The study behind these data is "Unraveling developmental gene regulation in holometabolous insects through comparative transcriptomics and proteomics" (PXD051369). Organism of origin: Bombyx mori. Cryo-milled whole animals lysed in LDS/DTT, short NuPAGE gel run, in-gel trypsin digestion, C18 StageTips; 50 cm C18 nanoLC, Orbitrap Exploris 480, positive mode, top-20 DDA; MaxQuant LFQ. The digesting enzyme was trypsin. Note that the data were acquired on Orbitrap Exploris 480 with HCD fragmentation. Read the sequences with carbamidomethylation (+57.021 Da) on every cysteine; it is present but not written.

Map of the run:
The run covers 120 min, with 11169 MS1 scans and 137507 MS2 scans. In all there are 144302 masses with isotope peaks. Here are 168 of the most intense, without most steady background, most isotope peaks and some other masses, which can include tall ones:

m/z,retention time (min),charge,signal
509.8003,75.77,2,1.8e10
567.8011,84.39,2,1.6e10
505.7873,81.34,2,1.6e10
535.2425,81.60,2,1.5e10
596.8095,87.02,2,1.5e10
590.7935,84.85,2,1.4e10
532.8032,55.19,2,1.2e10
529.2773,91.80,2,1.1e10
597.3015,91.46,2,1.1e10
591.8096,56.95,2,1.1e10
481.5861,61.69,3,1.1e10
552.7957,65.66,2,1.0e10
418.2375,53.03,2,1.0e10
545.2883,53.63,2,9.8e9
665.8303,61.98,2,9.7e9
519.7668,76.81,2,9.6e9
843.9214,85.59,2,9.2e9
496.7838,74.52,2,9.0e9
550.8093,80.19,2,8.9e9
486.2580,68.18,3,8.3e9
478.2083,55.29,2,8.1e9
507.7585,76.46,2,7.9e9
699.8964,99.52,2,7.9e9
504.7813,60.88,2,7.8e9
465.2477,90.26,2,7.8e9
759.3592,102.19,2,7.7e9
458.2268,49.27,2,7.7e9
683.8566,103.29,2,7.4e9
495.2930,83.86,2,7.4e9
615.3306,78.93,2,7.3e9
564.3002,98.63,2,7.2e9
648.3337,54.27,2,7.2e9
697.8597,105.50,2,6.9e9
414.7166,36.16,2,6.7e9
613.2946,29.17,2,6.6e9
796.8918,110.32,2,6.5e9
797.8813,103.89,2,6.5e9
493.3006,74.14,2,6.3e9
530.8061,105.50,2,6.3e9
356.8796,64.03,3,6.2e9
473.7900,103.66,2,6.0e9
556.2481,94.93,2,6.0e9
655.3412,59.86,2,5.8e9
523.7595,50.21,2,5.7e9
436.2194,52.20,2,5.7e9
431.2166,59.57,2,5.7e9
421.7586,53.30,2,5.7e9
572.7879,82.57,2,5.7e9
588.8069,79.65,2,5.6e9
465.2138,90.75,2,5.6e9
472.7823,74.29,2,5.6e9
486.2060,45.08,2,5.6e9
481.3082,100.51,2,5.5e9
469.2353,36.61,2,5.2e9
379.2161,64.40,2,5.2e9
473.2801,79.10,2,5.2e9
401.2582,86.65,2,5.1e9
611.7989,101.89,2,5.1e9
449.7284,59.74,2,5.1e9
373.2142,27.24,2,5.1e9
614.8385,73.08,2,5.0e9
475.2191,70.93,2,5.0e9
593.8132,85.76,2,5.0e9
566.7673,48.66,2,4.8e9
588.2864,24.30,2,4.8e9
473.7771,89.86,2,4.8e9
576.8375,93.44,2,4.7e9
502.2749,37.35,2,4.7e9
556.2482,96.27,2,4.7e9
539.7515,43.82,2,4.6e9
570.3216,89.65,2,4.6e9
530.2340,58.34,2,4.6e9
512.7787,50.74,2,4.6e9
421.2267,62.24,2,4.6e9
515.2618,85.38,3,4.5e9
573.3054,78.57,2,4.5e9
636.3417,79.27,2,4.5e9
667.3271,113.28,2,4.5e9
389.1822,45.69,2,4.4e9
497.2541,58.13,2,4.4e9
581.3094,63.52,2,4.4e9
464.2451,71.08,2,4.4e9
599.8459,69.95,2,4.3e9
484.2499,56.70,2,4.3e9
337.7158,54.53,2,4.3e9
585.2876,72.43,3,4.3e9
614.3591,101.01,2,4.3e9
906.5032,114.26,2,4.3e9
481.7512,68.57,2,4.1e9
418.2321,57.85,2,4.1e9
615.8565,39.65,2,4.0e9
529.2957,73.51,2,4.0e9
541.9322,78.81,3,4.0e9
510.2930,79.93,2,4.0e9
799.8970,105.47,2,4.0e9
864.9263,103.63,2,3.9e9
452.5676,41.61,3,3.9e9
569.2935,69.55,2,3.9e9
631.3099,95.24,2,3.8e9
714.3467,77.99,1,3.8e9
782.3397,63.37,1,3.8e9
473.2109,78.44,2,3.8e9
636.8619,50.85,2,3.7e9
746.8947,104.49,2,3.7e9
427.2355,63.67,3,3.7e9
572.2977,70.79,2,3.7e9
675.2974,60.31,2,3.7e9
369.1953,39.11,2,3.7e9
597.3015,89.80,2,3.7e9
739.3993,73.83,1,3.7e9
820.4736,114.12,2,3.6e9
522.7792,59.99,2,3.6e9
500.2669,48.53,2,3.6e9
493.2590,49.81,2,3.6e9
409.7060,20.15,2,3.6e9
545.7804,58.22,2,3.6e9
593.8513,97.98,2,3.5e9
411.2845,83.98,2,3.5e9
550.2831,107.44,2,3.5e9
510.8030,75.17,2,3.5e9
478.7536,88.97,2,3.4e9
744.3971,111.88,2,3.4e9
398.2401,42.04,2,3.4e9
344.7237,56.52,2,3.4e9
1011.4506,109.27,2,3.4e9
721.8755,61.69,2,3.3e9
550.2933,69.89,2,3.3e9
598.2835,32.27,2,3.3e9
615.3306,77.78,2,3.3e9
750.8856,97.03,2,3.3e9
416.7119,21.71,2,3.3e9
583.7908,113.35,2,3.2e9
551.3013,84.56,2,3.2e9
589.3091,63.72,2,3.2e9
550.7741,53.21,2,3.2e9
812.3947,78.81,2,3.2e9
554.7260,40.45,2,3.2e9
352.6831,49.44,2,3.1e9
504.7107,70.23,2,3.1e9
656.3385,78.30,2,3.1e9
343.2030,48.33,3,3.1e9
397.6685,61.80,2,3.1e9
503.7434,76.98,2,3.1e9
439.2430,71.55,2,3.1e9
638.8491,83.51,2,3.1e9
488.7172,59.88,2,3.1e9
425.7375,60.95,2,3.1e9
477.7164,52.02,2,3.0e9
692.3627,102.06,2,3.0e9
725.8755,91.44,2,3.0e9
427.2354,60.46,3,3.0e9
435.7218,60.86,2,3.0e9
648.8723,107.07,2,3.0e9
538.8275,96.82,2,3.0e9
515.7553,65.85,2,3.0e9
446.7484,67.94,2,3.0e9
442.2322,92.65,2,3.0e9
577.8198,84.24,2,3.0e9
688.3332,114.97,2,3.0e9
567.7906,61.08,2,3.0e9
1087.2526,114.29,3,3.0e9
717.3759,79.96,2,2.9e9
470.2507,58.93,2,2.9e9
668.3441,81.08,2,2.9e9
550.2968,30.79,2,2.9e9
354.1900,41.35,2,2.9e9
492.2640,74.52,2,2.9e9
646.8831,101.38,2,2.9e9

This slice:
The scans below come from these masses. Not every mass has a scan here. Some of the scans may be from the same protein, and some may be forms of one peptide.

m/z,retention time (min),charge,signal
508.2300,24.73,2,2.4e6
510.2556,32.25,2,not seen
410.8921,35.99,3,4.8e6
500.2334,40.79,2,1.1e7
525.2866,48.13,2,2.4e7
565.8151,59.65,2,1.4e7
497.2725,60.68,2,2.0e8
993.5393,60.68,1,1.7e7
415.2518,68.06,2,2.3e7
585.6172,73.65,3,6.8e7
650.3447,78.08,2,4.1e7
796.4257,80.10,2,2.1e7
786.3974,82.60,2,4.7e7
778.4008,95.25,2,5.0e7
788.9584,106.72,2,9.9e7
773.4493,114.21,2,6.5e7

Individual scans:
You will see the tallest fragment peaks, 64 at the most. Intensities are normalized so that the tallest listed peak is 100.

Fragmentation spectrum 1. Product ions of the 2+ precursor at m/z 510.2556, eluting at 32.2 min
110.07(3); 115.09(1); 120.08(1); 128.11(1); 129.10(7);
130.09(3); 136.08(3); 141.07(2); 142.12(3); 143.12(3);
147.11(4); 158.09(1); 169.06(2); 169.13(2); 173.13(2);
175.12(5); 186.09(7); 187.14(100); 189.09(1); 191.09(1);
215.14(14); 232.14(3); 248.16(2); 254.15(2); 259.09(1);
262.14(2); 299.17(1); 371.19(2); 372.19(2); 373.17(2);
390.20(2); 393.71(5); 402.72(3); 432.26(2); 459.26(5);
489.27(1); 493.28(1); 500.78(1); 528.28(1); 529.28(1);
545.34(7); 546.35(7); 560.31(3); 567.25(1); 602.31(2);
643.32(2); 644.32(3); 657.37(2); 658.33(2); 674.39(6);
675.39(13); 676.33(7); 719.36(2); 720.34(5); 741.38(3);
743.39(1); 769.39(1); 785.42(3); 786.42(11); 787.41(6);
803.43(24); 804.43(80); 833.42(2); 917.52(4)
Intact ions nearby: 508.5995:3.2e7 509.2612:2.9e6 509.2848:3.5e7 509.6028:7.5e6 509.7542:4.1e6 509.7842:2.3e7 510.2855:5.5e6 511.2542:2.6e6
What each peak is: 147.11 [y1]; 262.14 [y2]; 390.20 [y3]; 489.27 [y4]; 560.31 [y5]; 720.34 [y6]; 833.42 [y7]; 186.09 [b2]; 299.17 [b3]; 129.10 [y1-18]; 130.09 [y1-17]; 372.19 [y3-18]; 373.17 [y3-17]; 169.06 [b2-17]; 158.09 [a2]
ID: ANICAVQDK with an M+1 precursor [0.90]

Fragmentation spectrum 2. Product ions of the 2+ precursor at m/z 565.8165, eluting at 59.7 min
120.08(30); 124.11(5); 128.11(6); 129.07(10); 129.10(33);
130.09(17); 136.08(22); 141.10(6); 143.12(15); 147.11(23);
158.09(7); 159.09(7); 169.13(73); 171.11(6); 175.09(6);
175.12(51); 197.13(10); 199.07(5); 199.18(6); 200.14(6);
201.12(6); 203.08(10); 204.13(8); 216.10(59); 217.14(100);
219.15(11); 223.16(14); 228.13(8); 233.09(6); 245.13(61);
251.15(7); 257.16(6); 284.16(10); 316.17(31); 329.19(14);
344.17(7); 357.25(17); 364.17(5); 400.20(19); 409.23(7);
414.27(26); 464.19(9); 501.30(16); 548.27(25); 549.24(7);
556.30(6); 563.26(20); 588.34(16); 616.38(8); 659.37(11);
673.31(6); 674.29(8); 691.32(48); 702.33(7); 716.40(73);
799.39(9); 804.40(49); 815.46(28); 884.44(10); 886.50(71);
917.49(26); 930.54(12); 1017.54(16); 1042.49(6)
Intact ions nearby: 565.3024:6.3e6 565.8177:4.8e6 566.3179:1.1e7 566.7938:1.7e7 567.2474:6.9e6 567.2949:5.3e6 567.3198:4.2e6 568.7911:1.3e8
What each peak is: 147.11 [y1]; 357.25 [y3]; 414.27 [y4]; 501.30 [y5]; 588.34 [y6]; 659.37 [y7]; 716.40 [y8]; 815.46 [y9]; 886.50 [y10]; 1017.54 [y11]; 245.13 [b2]; 316.17 [b3]; 129.10 [y1-18]; 130.09 [y1-17]; 217.14 [a2]; 129.07 [GA internal]; 143.12 [AV-28 internal]; 171.11 [AV internal]; 203.08 [MA internal]; 228.13 [AVG internal]
ID: IMAVGASSGPLK [0.99]
Apparently also in the isolation window: TNLLQVCER/2 at m/z 566.79, with 175.12 [y1]; 216.10 [b2]; 329.19 [b3]; 464.19 [y3]; 563.26 [y4]; 691.32 [y5]; 804.40 [y6]; 917.49 [y7]

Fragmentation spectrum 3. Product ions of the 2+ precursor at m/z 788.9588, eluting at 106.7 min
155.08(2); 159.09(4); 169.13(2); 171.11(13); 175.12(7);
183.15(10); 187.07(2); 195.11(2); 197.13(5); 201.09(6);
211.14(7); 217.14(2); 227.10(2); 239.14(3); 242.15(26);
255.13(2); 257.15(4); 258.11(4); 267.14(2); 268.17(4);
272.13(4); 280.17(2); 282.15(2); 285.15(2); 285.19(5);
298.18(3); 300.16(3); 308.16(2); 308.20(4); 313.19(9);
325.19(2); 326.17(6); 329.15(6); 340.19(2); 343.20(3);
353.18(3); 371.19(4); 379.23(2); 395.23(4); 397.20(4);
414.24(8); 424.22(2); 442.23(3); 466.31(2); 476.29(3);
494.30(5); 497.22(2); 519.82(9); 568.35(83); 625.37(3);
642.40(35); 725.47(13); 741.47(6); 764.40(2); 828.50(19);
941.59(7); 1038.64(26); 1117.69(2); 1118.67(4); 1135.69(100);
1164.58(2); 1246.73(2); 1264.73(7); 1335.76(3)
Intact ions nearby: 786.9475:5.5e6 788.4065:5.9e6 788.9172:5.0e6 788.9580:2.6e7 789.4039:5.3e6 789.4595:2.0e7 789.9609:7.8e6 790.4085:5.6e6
What each peak is: 175.12 [y1]; 642.40 [y6]; 741.47 [y7]; 828.50 [y8]; 941.59 [y9]; 1038.64 [y10]; 519.82 [y10^2]; 1135.69 [y11]; 568.35 [y11^2]; 1264.73 [y12]; 1335.76 [y13]; 171.11 [b2]; 242.15 [b3]; 313.19 [b4]; 442.23 [b5]; 625.37 [y6-17]; 1118.67 [y11-17]; 1246.73 [y12-18]; 424.22 [b5-18]; 285.19 [a4]; 414.24 [a5]; 155.08 [PG internal]; 169.13 [VP-28 internal]; 183.15 [PI-28 internal]; 195.11 [PP internal]; 197.13 [VP internal]; 201.09 [AE internal]; 211.14 [PI internal]; 227.10 [EP internal]; 268.17 [PGL internal]; 272.13 [AAE internal]; 280.17 [PIS-18 internal]; 298.18 [PIS internal]; 308.20 [PPI internal]; 395.23 [PPIS internal]; 494.30 [PPISV internal]
ID: GLAAEPPISVPGLLSR [0.99]

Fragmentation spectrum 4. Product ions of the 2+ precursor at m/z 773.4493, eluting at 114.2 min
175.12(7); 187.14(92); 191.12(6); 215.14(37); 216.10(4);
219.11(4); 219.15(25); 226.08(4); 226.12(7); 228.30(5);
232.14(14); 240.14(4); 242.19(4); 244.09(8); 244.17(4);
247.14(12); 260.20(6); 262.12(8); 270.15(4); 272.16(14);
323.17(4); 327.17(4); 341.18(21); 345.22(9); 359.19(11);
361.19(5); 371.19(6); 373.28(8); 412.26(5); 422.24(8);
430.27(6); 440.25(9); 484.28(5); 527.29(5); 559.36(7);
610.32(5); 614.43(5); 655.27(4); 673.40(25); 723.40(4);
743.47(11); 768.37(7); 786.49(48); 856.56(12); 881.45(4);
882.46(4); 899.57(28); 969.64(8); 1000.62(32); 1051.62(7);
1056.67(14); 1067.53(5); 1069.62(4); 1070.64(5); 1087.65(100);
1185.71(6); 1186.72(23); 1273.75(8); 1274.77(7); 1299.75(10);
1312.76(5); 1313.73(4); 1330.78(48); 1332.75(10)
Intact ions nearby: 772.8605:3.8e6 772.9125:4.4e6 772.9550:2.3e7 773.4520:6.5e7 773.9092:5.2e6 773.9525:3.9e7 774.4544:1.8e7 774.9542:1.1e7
What each peak is: 260.20 [y2]; 373.28 [y3]; 614.43 [y5]; 743.47 [y6]; 856.56 [y7]; 969.64 [y8]; 1056.67 [y9]; 1185.71 [y10]; 1299.75 [y11]; 247.14 [b2]; 361.19 [b3]; 242.19 [y2-18]; 219.15 [a2]
ID: VFNESLLEQILLK [0.90]
Apparently also in the isolation window: TLGSVSTILNTIIGR/2 at m/z 772.95, with 175.12 [y1]; 215.14 [b2]; 232.14 [y2]; 272.16 [b3]; 345.22 [y3]; 359.19 [b4]; 559.36 [y5]; 673.40 [y6]; 786.49 [y7]; 899.57 [y8]; 1000.62 [y9]; 1087.65 [y10]; 1186.72 [y11]; 1273.75 [y12]; 1330.78 [y13]

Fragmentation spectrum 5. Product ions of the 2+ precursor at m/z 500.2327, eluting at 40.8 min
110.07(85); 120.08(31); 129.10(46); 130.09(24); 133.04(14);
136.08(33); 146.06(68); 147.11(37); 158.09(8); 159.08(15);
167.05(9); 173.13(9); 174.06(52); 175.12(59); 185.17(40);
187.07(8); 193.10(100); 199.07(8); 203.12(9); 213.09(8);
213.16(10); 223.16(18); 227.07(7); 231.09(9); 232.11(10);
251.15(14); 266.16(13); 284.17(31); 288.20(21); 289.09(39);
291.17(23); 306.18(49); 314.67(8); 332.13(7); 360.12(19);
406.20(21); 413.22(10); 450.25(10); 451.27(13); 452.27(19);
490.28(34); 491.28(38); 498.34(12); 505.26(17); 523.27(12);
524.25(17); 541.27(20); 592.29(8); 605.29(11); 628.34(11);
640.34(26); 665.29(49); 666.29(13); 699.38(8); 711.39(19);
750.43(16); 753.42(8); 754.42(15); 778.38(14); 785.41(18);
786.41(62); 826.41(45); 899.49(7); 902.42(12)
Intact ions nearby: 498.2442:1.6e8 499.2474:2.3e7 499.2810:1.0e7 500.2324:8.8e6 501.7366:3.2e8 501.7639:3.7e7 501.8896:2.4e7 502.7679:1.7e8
What each peak is: 147.11 [y1]; 284.17 [y2]; 413.22 [y3]; 541.27 [y4]; 640.34 [y5]; 711.39 [y6]; 826.41 [y7]; 174.06 [b1]; 289.09 [b2]; 360.12 [b3]; 129.10 [y1-18]; 130.09 [y1-17]; 266.16 [y2-18]; 523.27 [y4-18]; 524.25 [y4-17]; 146.06 [a1]; 332.13 [a3]; 110.07 [H immonium]
ID: (ac)-MDAVQEHK [0.99]

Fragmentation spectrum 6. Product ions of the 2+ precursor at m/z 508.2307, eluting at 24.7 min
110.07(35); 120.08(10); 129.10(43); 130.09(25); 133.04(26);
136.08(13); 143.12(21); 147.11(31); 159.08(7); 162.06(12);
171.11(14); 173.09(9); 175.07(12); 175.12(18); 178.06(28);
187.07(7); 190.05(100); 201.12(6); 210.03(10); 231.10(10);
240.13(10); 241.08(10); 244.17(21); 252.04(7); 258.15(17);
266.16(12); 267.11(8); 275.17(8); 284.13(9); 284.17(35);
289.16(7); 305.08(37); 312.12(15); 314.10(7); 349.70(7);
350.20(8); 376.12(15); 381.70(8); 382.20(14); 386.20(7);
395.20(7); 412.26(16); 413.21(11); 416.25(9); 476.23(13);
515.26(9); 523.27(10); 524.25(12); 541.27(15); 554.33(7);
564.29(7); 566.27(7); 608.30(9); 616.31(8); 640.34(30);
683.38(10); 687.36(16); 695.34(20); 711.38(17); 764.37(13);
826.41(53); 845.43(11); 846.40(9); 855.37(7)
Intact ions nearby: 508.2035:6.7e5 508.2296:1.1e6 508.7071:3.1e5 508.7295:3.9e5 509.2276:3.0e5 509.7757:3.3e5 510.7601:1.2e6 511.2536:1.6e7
Relative to scan 5, the neutral mass is about 16.00 Da heavier. Shared peaks include that scan's y1, y2, y3, y4, y5, y6 and y7. Moved by the same mass: scan 5's b1 to 190.05, b2 to 305.08, b3 to 376.12.
What each peak is: 147.11 [y1]; 284.17 [y2]; 413.21 [y3]; 541.27 [y4]; 640.34 [y5]; 711.38 [y6]; 826.41 [y7]; 190.05 [b1]; 305.08 [b2]; 376.12 [b3]; 129.10 [y1-18]; 130.09 [y1-17]; 266.16 [y2-18]; 395.20 [y3-18]; 523.27 [y4-18]; 524.25 [y4-17]; 241.08 [b2-64]; 312.12 [b3-64]; 162.06 [a1]; 476.23 [precursor-64^2]; 143.12 [AV-28 internal]; 159.08 [DA-28 internal]; 171.11 [AV internal]; 187.07 [DA internal]; 267.11 [EH internal]; 110.07 [H immonium]
ID: (ac)-M(ox)DAVQEHK [0.99]

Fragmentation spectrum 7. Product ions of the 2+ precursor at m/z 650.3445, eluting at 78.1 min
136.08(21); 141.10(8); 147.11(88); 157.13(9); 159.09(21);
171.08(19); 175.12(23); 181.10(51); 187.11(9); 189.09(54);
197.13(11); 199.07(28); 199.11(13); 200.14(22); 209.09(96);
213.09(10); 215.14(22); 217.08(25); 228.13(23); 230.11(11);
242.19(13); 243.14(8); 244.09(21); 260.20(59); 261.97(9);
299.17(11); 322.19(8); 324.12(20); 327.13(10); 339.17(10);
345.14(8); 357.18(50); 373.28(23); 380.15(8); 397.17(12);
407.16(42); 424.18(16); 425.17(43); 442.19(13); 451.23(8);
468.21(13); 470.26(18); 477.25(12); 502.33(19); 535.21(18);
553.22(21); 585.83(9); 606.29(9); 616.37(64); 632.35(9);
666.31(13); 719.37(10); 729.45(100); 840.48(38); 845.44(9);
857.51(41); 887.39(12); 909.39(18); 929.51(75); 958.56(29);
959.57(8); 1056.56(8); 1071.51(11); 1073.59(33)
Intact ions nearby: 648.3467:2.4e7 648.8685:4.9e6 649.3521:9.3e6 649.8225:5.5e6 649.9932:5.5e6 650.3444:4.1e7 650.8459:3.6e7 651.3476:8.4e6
What each peak is: 147.11 [y1]; 260.20 [y2]; 373.28 [y3]; 502.33 [y4]; 616.37 [y5]; 729.45 [y6]; 857.51 [y7]; 958.56 [y8]; 1073.59 [y9]; 585.83 [y10^2]; 242.19 [y2-18]; 840.48 [y7-17]; 1056.56 [y9-17]; 209.09 [b2-18]; 324.12 [b3-18]; 425.17 [b4-18]; 553.22 [b5-18]; 666.31 [b6-18]; 909.39 [b8-18]; 199.11 [a2]; 189.09 [DT-28 internal]; 199.07 [DT-18 internal]; 200.14 [LN-28 internal]; 213.09 [PD internal]; 215.14 [EI-28 internal]; 217.08 [DT internal]; 228.13 [LN internal]; 230.11 [TQ internal]; 243.14 [EI internal]; 244.09 [NE internal]; 327.13 [DTQ-18 internal]; 339.17 [LNE-18 internal]; 345.14 [DTQ internal]; 357.18 [LNE internal]; 442.19 [PDTQ internal]; 470.26 [LNEI internal]
ID: EPDTQLNEILK [0.99]

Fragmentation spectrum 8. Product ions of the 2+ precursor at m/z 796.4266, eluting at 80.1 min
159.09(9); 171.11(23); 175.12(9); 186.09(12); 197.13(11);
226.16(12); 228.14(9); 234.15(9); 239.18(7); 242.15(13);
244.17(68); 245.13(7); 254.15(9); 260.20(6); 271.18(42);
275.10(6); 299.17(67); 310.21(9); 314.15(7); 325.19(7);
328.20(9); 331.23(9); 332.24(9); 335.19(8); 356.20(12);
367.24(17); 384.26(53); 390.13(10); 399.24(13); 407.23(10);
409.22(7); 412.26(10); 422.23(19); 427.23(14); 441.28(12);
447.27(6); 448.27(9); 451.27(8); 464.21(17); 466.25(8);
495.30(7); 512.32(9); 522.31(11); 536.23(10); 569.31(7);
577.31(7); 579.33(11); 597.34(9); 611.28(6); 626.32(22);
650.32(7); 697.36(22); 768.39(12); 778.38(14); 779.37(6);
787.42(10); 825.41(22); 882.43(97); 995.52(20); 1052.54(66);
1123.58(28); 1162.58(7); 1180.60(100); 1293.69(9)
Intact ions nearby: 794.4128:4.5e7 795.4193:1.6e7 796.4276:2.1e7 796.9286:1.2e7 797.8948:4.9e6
What each peak is: 234.15 [y2]; 335.19 [y3]; 422.23 [y4]; 626.32 [y6]; 697.36 [y7]; 768.39 [y8]; 825.41 [y9]; 882.43 [y10]; 995.52 [y11]; 1052.54 [y12]; 1123.58 [y13]; 1180.60 [y14]; 1293.69 [y15]; 171.11 [b2]; 242.15 [b3]; 299.17 [b4]; 412.26 [b5]; 597.34 [b8]; 1162.58 [y14-18]; 451.27 [b6-18]; 522.31 [b7-18]; 579.33 [b8-18]; 271.18 [a4]; 384.26 [a5]; 787.42 [precursor-18^2]; 186.09 [GAG internal]; 228.14 [GIG internal]
ID: LGAGIGAGIGGAAGFSTSK [0.99]

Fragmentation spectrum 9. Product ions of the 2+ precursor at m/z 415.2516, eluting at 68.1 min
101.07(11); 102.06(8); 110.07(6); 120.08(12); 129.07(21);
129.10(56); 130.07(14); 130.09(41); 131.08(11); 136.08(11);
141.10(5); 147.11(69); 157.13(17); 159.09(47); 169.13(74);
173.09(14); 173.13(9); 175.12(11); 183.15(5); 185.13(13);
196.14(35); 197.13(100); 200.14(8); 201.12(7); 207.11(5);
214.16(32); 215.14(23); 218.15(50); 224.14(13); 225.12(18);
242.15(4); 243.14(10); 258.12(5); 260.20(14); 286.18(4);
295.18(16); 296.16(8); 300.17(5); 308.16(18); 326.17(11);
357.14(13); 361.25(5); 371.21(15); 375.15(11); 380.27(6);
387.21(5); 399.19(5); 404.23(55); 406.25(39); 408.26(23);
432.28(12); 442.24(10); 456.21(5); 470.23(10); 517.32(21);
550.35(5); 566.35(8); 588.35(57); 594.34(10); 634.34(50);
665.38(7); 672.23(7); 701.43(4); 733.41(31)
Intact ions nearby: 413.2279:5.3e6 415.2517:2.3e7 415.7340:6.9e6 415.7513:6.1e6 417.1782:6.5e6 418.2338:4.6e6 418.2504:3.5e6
What each peak is: 147.11 [y1]; 218.15 [y2]; 404.23 [y3]; 517.32 [y4]; 588.35 [y5]; 701.43 [y6]; 242.15 [b2]; 129.10 [y1-18]; 130.09 [y1-17]; 200.14 [y2-18]; 201.12 [y2-17]; 387.21 [y3-17]; 224.14 [b2-18]; 225.12 [b2-17]; 295.18 [b3-18]; 296.16 [b3-17]; 408.26 [b4-18]; 594.34 [b5-18]; 665.38 [b6-18]; 101.07 [a1]; 214.16 [a2]; 406.25 [precursor-18^2]; 157.13 [IA-28 internal]; 185.13 [IA internal]; 258.12 [WA internal]; 300.17 [LW internal]; 371.21 [ALW internal]; 442.24 [ALWA internal]; 159.09 [W immonium]
ID: QIALWAK [0.99]

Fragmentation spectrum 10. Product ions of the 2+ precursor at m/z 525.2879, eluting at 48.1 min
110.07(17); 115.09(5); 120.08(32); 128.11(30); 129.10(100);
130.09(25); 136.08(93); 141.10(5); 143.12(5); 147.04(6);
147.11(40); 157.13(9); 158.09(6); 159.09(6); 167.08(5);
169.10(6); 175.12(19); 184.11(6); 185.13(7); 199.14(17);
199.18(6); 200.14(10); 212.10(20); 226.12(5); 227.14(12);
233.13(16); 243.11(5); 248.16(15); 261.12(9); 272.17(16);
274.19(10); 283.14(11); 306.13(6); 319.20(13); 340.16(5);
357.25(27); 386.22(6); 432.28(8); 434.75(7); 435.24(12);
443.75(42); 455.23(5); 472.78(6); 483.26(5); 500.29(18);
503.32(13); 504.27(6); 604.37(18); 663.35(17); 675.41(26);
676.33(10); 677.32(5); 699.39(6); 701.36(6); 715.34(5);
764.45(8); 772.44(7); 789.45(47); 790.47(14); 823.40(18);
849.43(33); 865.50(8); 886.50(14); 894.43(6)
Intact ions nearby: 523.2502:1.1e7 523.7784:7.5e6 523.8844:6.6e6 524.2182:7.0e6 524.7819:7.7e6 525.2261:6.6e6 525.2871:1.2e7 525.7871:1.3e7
What each peak is: 147.11 [y1]; 248.16 [y2]; 319.20 [y3]; 432.28 [y4]; 503.32 [y5]; 604.37 [y6]; 675.41 [y7]; 789.45 [y8]; 886.50 [y9]; 443.75 [y9^2]; 261.12 [b2]; 129.10 [y1-18]; 130.09 [y1-17]; 386.22 [y8-18^2]; 434.75 [y9-18^2]; 435.24 [y9-17^2]; 243.11 [b2-18]; 233.13 [a2]; 157.13 [AL-28 internal]; 184.11 [PN-28 internal]; 185.13 [AL internal]; 212.10 [PN internal]; 283.14 [PNA internal]; 455.23 [PNATA internal]; 136.08 [Y immonium]
ID: YPNATALATK [0.99]

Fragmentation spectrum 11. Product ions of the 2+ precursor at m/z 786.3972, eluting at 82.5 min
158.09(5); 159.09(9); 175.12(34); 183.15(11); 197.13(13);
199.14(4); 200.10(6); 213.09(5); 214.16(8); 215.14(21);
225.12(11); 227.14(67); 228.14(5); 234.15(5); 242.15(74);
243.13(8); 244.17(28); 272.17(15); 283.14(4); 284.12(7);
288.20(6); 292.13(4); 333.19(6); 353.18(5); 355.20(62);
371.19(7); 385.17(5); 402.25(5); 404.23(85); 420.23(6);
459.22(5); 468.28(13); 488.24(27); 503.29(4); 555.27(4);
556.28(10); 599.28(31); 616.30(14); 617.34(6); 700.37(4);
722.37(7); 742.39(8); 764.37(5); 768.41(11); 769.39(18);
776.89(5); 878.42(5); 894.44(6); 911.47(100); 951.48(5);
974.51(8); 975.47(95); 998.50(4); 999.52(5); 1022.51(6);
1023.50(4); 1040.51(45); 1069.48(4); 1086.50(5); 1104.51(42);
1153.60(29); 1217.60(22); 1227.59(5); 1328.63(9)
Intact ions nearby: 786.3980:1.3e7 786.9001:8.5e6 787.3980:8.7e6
What each peak is: 175.12 [y1]; 288.20 [y2]; 402.25 [y3]; 503.29 [y4]; 617.34 [y5]; 764.37 [y6]; 878.42 [y7]; 975.47 [y8]; 488.24 [y8^2]; 1104.51 [y9]; 1217.60 [y10]; 227.14 [b2]; 355.20 [b3]; 468.28 [b4]; 158.09 [y1-17]; 700.37 [y6-64]; 911.47 [y8-64]; 1040.51 [y9-64]; 1086.50 [y9-18]; 1153.60 [y10-64]; 1328.63 [y11-17]; 199.14 [a2]; 353.18 [QIE-18 internal]; 371.19 [QIE internal]; 228.14 [b2 M+1]
ID: (ac)-ALQIEPNM(ox)NTNIR [0.99]

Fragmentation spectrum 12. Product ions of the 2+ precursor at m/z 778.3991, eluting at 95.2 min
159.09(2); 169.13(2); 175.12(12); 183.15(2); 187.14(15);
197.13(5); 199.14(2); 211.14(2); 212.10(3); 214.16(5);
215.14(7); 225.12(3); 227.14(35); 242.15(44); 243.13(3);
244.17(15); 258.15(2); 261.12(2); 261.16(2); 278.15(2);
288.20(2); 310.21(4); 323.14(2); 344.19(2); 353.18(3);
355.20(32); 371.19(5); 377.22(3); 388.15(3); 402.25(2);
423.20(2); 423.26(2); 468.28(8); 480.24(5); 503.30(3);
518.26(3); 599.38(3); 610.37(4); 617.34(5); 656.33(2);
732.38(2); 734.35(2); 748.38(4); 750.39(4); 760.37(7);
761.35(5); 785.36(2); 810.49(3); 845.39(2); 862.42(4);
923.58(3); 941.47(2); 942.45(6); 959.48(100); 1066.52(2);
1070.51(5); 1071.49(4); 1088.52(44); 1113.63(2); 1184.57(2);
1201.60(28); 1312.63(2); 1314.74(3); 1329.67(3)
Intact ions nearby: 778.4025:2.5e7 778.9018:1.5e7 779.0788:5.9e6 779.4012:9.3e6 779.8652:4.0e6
Compared with scan 11, this peptide measures about 16.00 Da lighter. Shared peaks include that scan's b2, b3, b4, y1, y2, y3, y4 and y5. Shifted by that mass, divided by the ion's charge: scan 11's y6 to 748.38, y7 to 862.42, y8 to 959.48, y8^2 to 480.24, y9 to 1088.52.
What each peak is: 175.12 [y1]; 288.20 [y2]; 402.25 [y3]; 503.30 [y4]; 617.34 [y5]; 748.38 [y6]; 862.42 [y7]; 959.48 [y8]; 480.24 [y8^2]; 1088.52 [y9]; 1201.60 [y10]; 1329.67 [y11]; 227.14 [b2]; 355.20 [b3]; 468.28 [b4]; 845.39 [y7-17]; 423.20 [y7-17^2]; 941.47 [y8-18]; 942.45 [y8-17]; 1070.51 [y9-18]; 1071.49 [y9-17]; 1184.57 [y10-17]; 1312.63 [y11-17]; 656.33 [y11-18^2]; 199.14 [a2]; 212.10 [PN internal]; 214.16 [LQ-28 internal]; 215.14 [IE-28 internal]; 225.12 [IE-18 internal]; 242.15 [LQ internal]; 243.13 [IE internal]; 353.18 [QIE-18 internal]; 371.19 [QIE internal]
ID: (ac)-ALQIEPNMNTNIR [0.99]

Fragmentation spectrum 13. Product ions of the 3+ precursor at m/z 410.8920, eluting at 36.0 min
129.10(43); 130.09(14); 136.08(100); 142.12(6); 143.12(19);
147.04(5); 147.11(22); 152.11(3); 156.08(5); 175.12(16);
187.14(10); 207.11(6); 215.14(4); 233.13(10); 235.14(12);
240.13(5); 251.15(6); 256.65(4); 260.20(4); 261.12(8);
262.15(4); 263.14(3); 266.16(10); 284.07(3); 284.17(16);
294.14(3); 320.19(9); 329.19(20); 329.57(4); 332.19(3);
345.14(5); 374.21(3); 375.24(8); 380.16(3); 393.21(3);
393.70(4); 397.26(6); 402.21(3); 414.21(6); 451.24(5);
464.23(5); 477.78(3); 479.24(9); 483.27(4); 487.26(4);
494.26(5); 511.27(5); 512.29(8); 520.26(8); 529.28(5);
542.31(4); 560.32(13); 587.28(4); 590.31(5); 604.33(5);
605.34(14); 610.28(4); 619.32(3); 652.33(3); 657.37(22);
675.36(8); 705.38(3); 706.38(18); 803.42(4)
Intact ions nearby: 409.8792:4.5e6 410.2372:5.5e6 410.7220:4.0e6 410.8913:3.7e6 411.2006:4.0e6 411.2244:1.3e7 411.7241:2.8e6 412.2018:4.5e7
What each peak is: 175.12 [y1]; 262.15 [y2]; 375.24 [y3]; 512.29 [y4]; 256.65 [y4^2]; 675.36 [y5]; 803.42 [y6]; 402.21 [y6^2]; 487.26 [y8^2]; 393.21 [y6-18^2]; 393.70 [y6-17^2]; 542.31 [y9-18^2]; 240.13 [b2-18]; 520.26 [b9-17^2]; 414.21 [YHL internal]; 136.08 [Y immonium]
ID: EKGLQYHLSR [0.98]

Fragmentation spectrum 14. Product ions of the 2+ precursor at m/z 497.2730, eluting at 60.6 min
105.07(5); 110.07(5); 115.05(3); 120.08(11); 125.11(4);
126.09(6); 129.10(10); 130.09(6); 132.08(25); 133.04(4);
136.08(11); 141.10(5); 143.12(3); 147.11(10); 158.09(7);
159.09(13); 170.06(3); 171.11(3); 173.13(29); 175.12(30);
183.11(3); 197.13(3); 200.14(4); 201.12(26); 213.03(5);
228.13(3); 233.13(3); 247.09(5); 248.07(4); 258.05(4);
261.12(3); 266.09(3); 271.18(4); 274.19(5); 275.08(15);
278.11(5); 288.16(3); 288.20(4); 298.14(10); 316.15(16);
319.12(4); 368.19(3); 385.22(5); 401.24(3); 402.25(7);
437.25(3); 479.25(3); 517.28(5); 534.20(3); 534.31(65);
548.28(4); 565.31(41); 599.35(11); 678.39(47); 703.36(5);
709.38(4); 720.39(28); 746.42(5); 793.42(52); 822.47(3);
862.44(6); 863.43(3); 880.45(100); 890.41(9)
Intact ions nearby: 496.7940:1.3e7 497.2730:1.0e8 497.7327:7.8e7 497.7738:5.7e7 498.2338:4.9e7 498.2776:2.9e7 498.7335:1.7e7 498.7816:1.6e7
What each peak is: 175.12 [y1]; 288.20 [y2]; 402.25 [y3]; 565.31 [y4]; 678.39 [y5]; 793.42 [y6]; 880.45 [y7]; 201.12 [b2]; 316.15 [b3]; 158.09 [y1-17]; 271.18 [y2-17]; 385.22 [y3-17]; 548.28 [y4-17]; 862.44 [y7-18]; 863.43 [y7-17]; 183.11 [b2-18]; 298.14 [b3-18]; 173.13 [a2]; 288.16 [a3]; 200.14 [NI-28 internal]; 228.13 [NI internal]; 278.11 [YN internal]; 136.08 [Y immonium]
ID: ISDIYNIR [0.99]

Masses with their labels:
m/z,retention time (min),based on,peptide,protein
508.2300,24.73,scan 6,(ac)-M(ox)DAVQEHK,long-chain-fatty-acid--CoA ligase (A0A8R2DND5)
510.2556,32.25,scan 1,ANICAVQDK with an M+1 precursor,long-chain-fatty-acid--CoA ligase (A0A8R2DND5)
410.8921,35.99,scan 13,EKGLQYHLSR,long-chain-fatty-acid--CoA ligase (A0A8R2DND5)
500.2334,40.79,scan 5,(ac)-MDAVQEHK,long-chain-fatty-acid--CoA ligase (A0A8R2DND5)
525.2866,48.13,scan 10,YPNATALATK,long-chain-fatty-acid--CoA ligase (A0A8R2DND5)
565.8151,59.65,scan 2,IMAVGASSGPLK,long-chain-fatty-acid--CoA ligase (A0A8R2DND5)
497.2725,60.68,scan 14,ISDIYNIR,Uncharacterized protein (A0A8R1WGR5)
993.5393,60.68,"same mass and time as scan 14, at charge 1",ISDIYNIR,Uncharacterized protein (A0A8R1WGR5)
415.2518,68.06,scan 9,QIALWAK,long-chain-fatty-acid--CoA ligase (A0A8R2DND5)
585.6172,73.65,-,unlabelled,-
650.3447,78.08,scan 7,EPDTQLNEILK,long-chain-fatty-acid--CoA ligase (A0A8R2DND5)
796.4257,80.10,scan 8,LGAGIGAGIGGAAGFSTSK,Uncharacterized protein (A0A8R1WGR5)
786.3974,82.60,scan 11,(ac)-ALQIEPNM(ox)NTNIR,Uncharacterized protein (A0A8R1WGR5)
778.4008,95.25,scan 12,(ac)-ALQIEPNMNTNIR,Uncharacterized protein (A0A8R1WGR5)
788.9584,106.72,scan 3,GLAAEPPISVPGLLSR,long-chain-fatty-acid--CoA ligase (A0A8R2DND5)
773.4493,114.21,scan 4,VFNESLLEQILLK,Uncharacterized protein (A0A8R1WGR5)

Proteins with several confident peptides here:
- Scans 1, 2, 3, 5, 6, 7, 9, 10 and 13: 8 peptides of long-chain-fatty-acid--CoA ligase (A0A8R2DND5). These scans cover residues 1-8, 72-87, 92-101, 182-190, 236-246, 361-372 and 374-390 of its 720 residues.
- Scans 4, 8, 11, 12 and 14: 4 peptides of Uncharacterized protein (A0A8R1WGR5). These scans cover residues 2-35 and 64-82 of its 154 residues.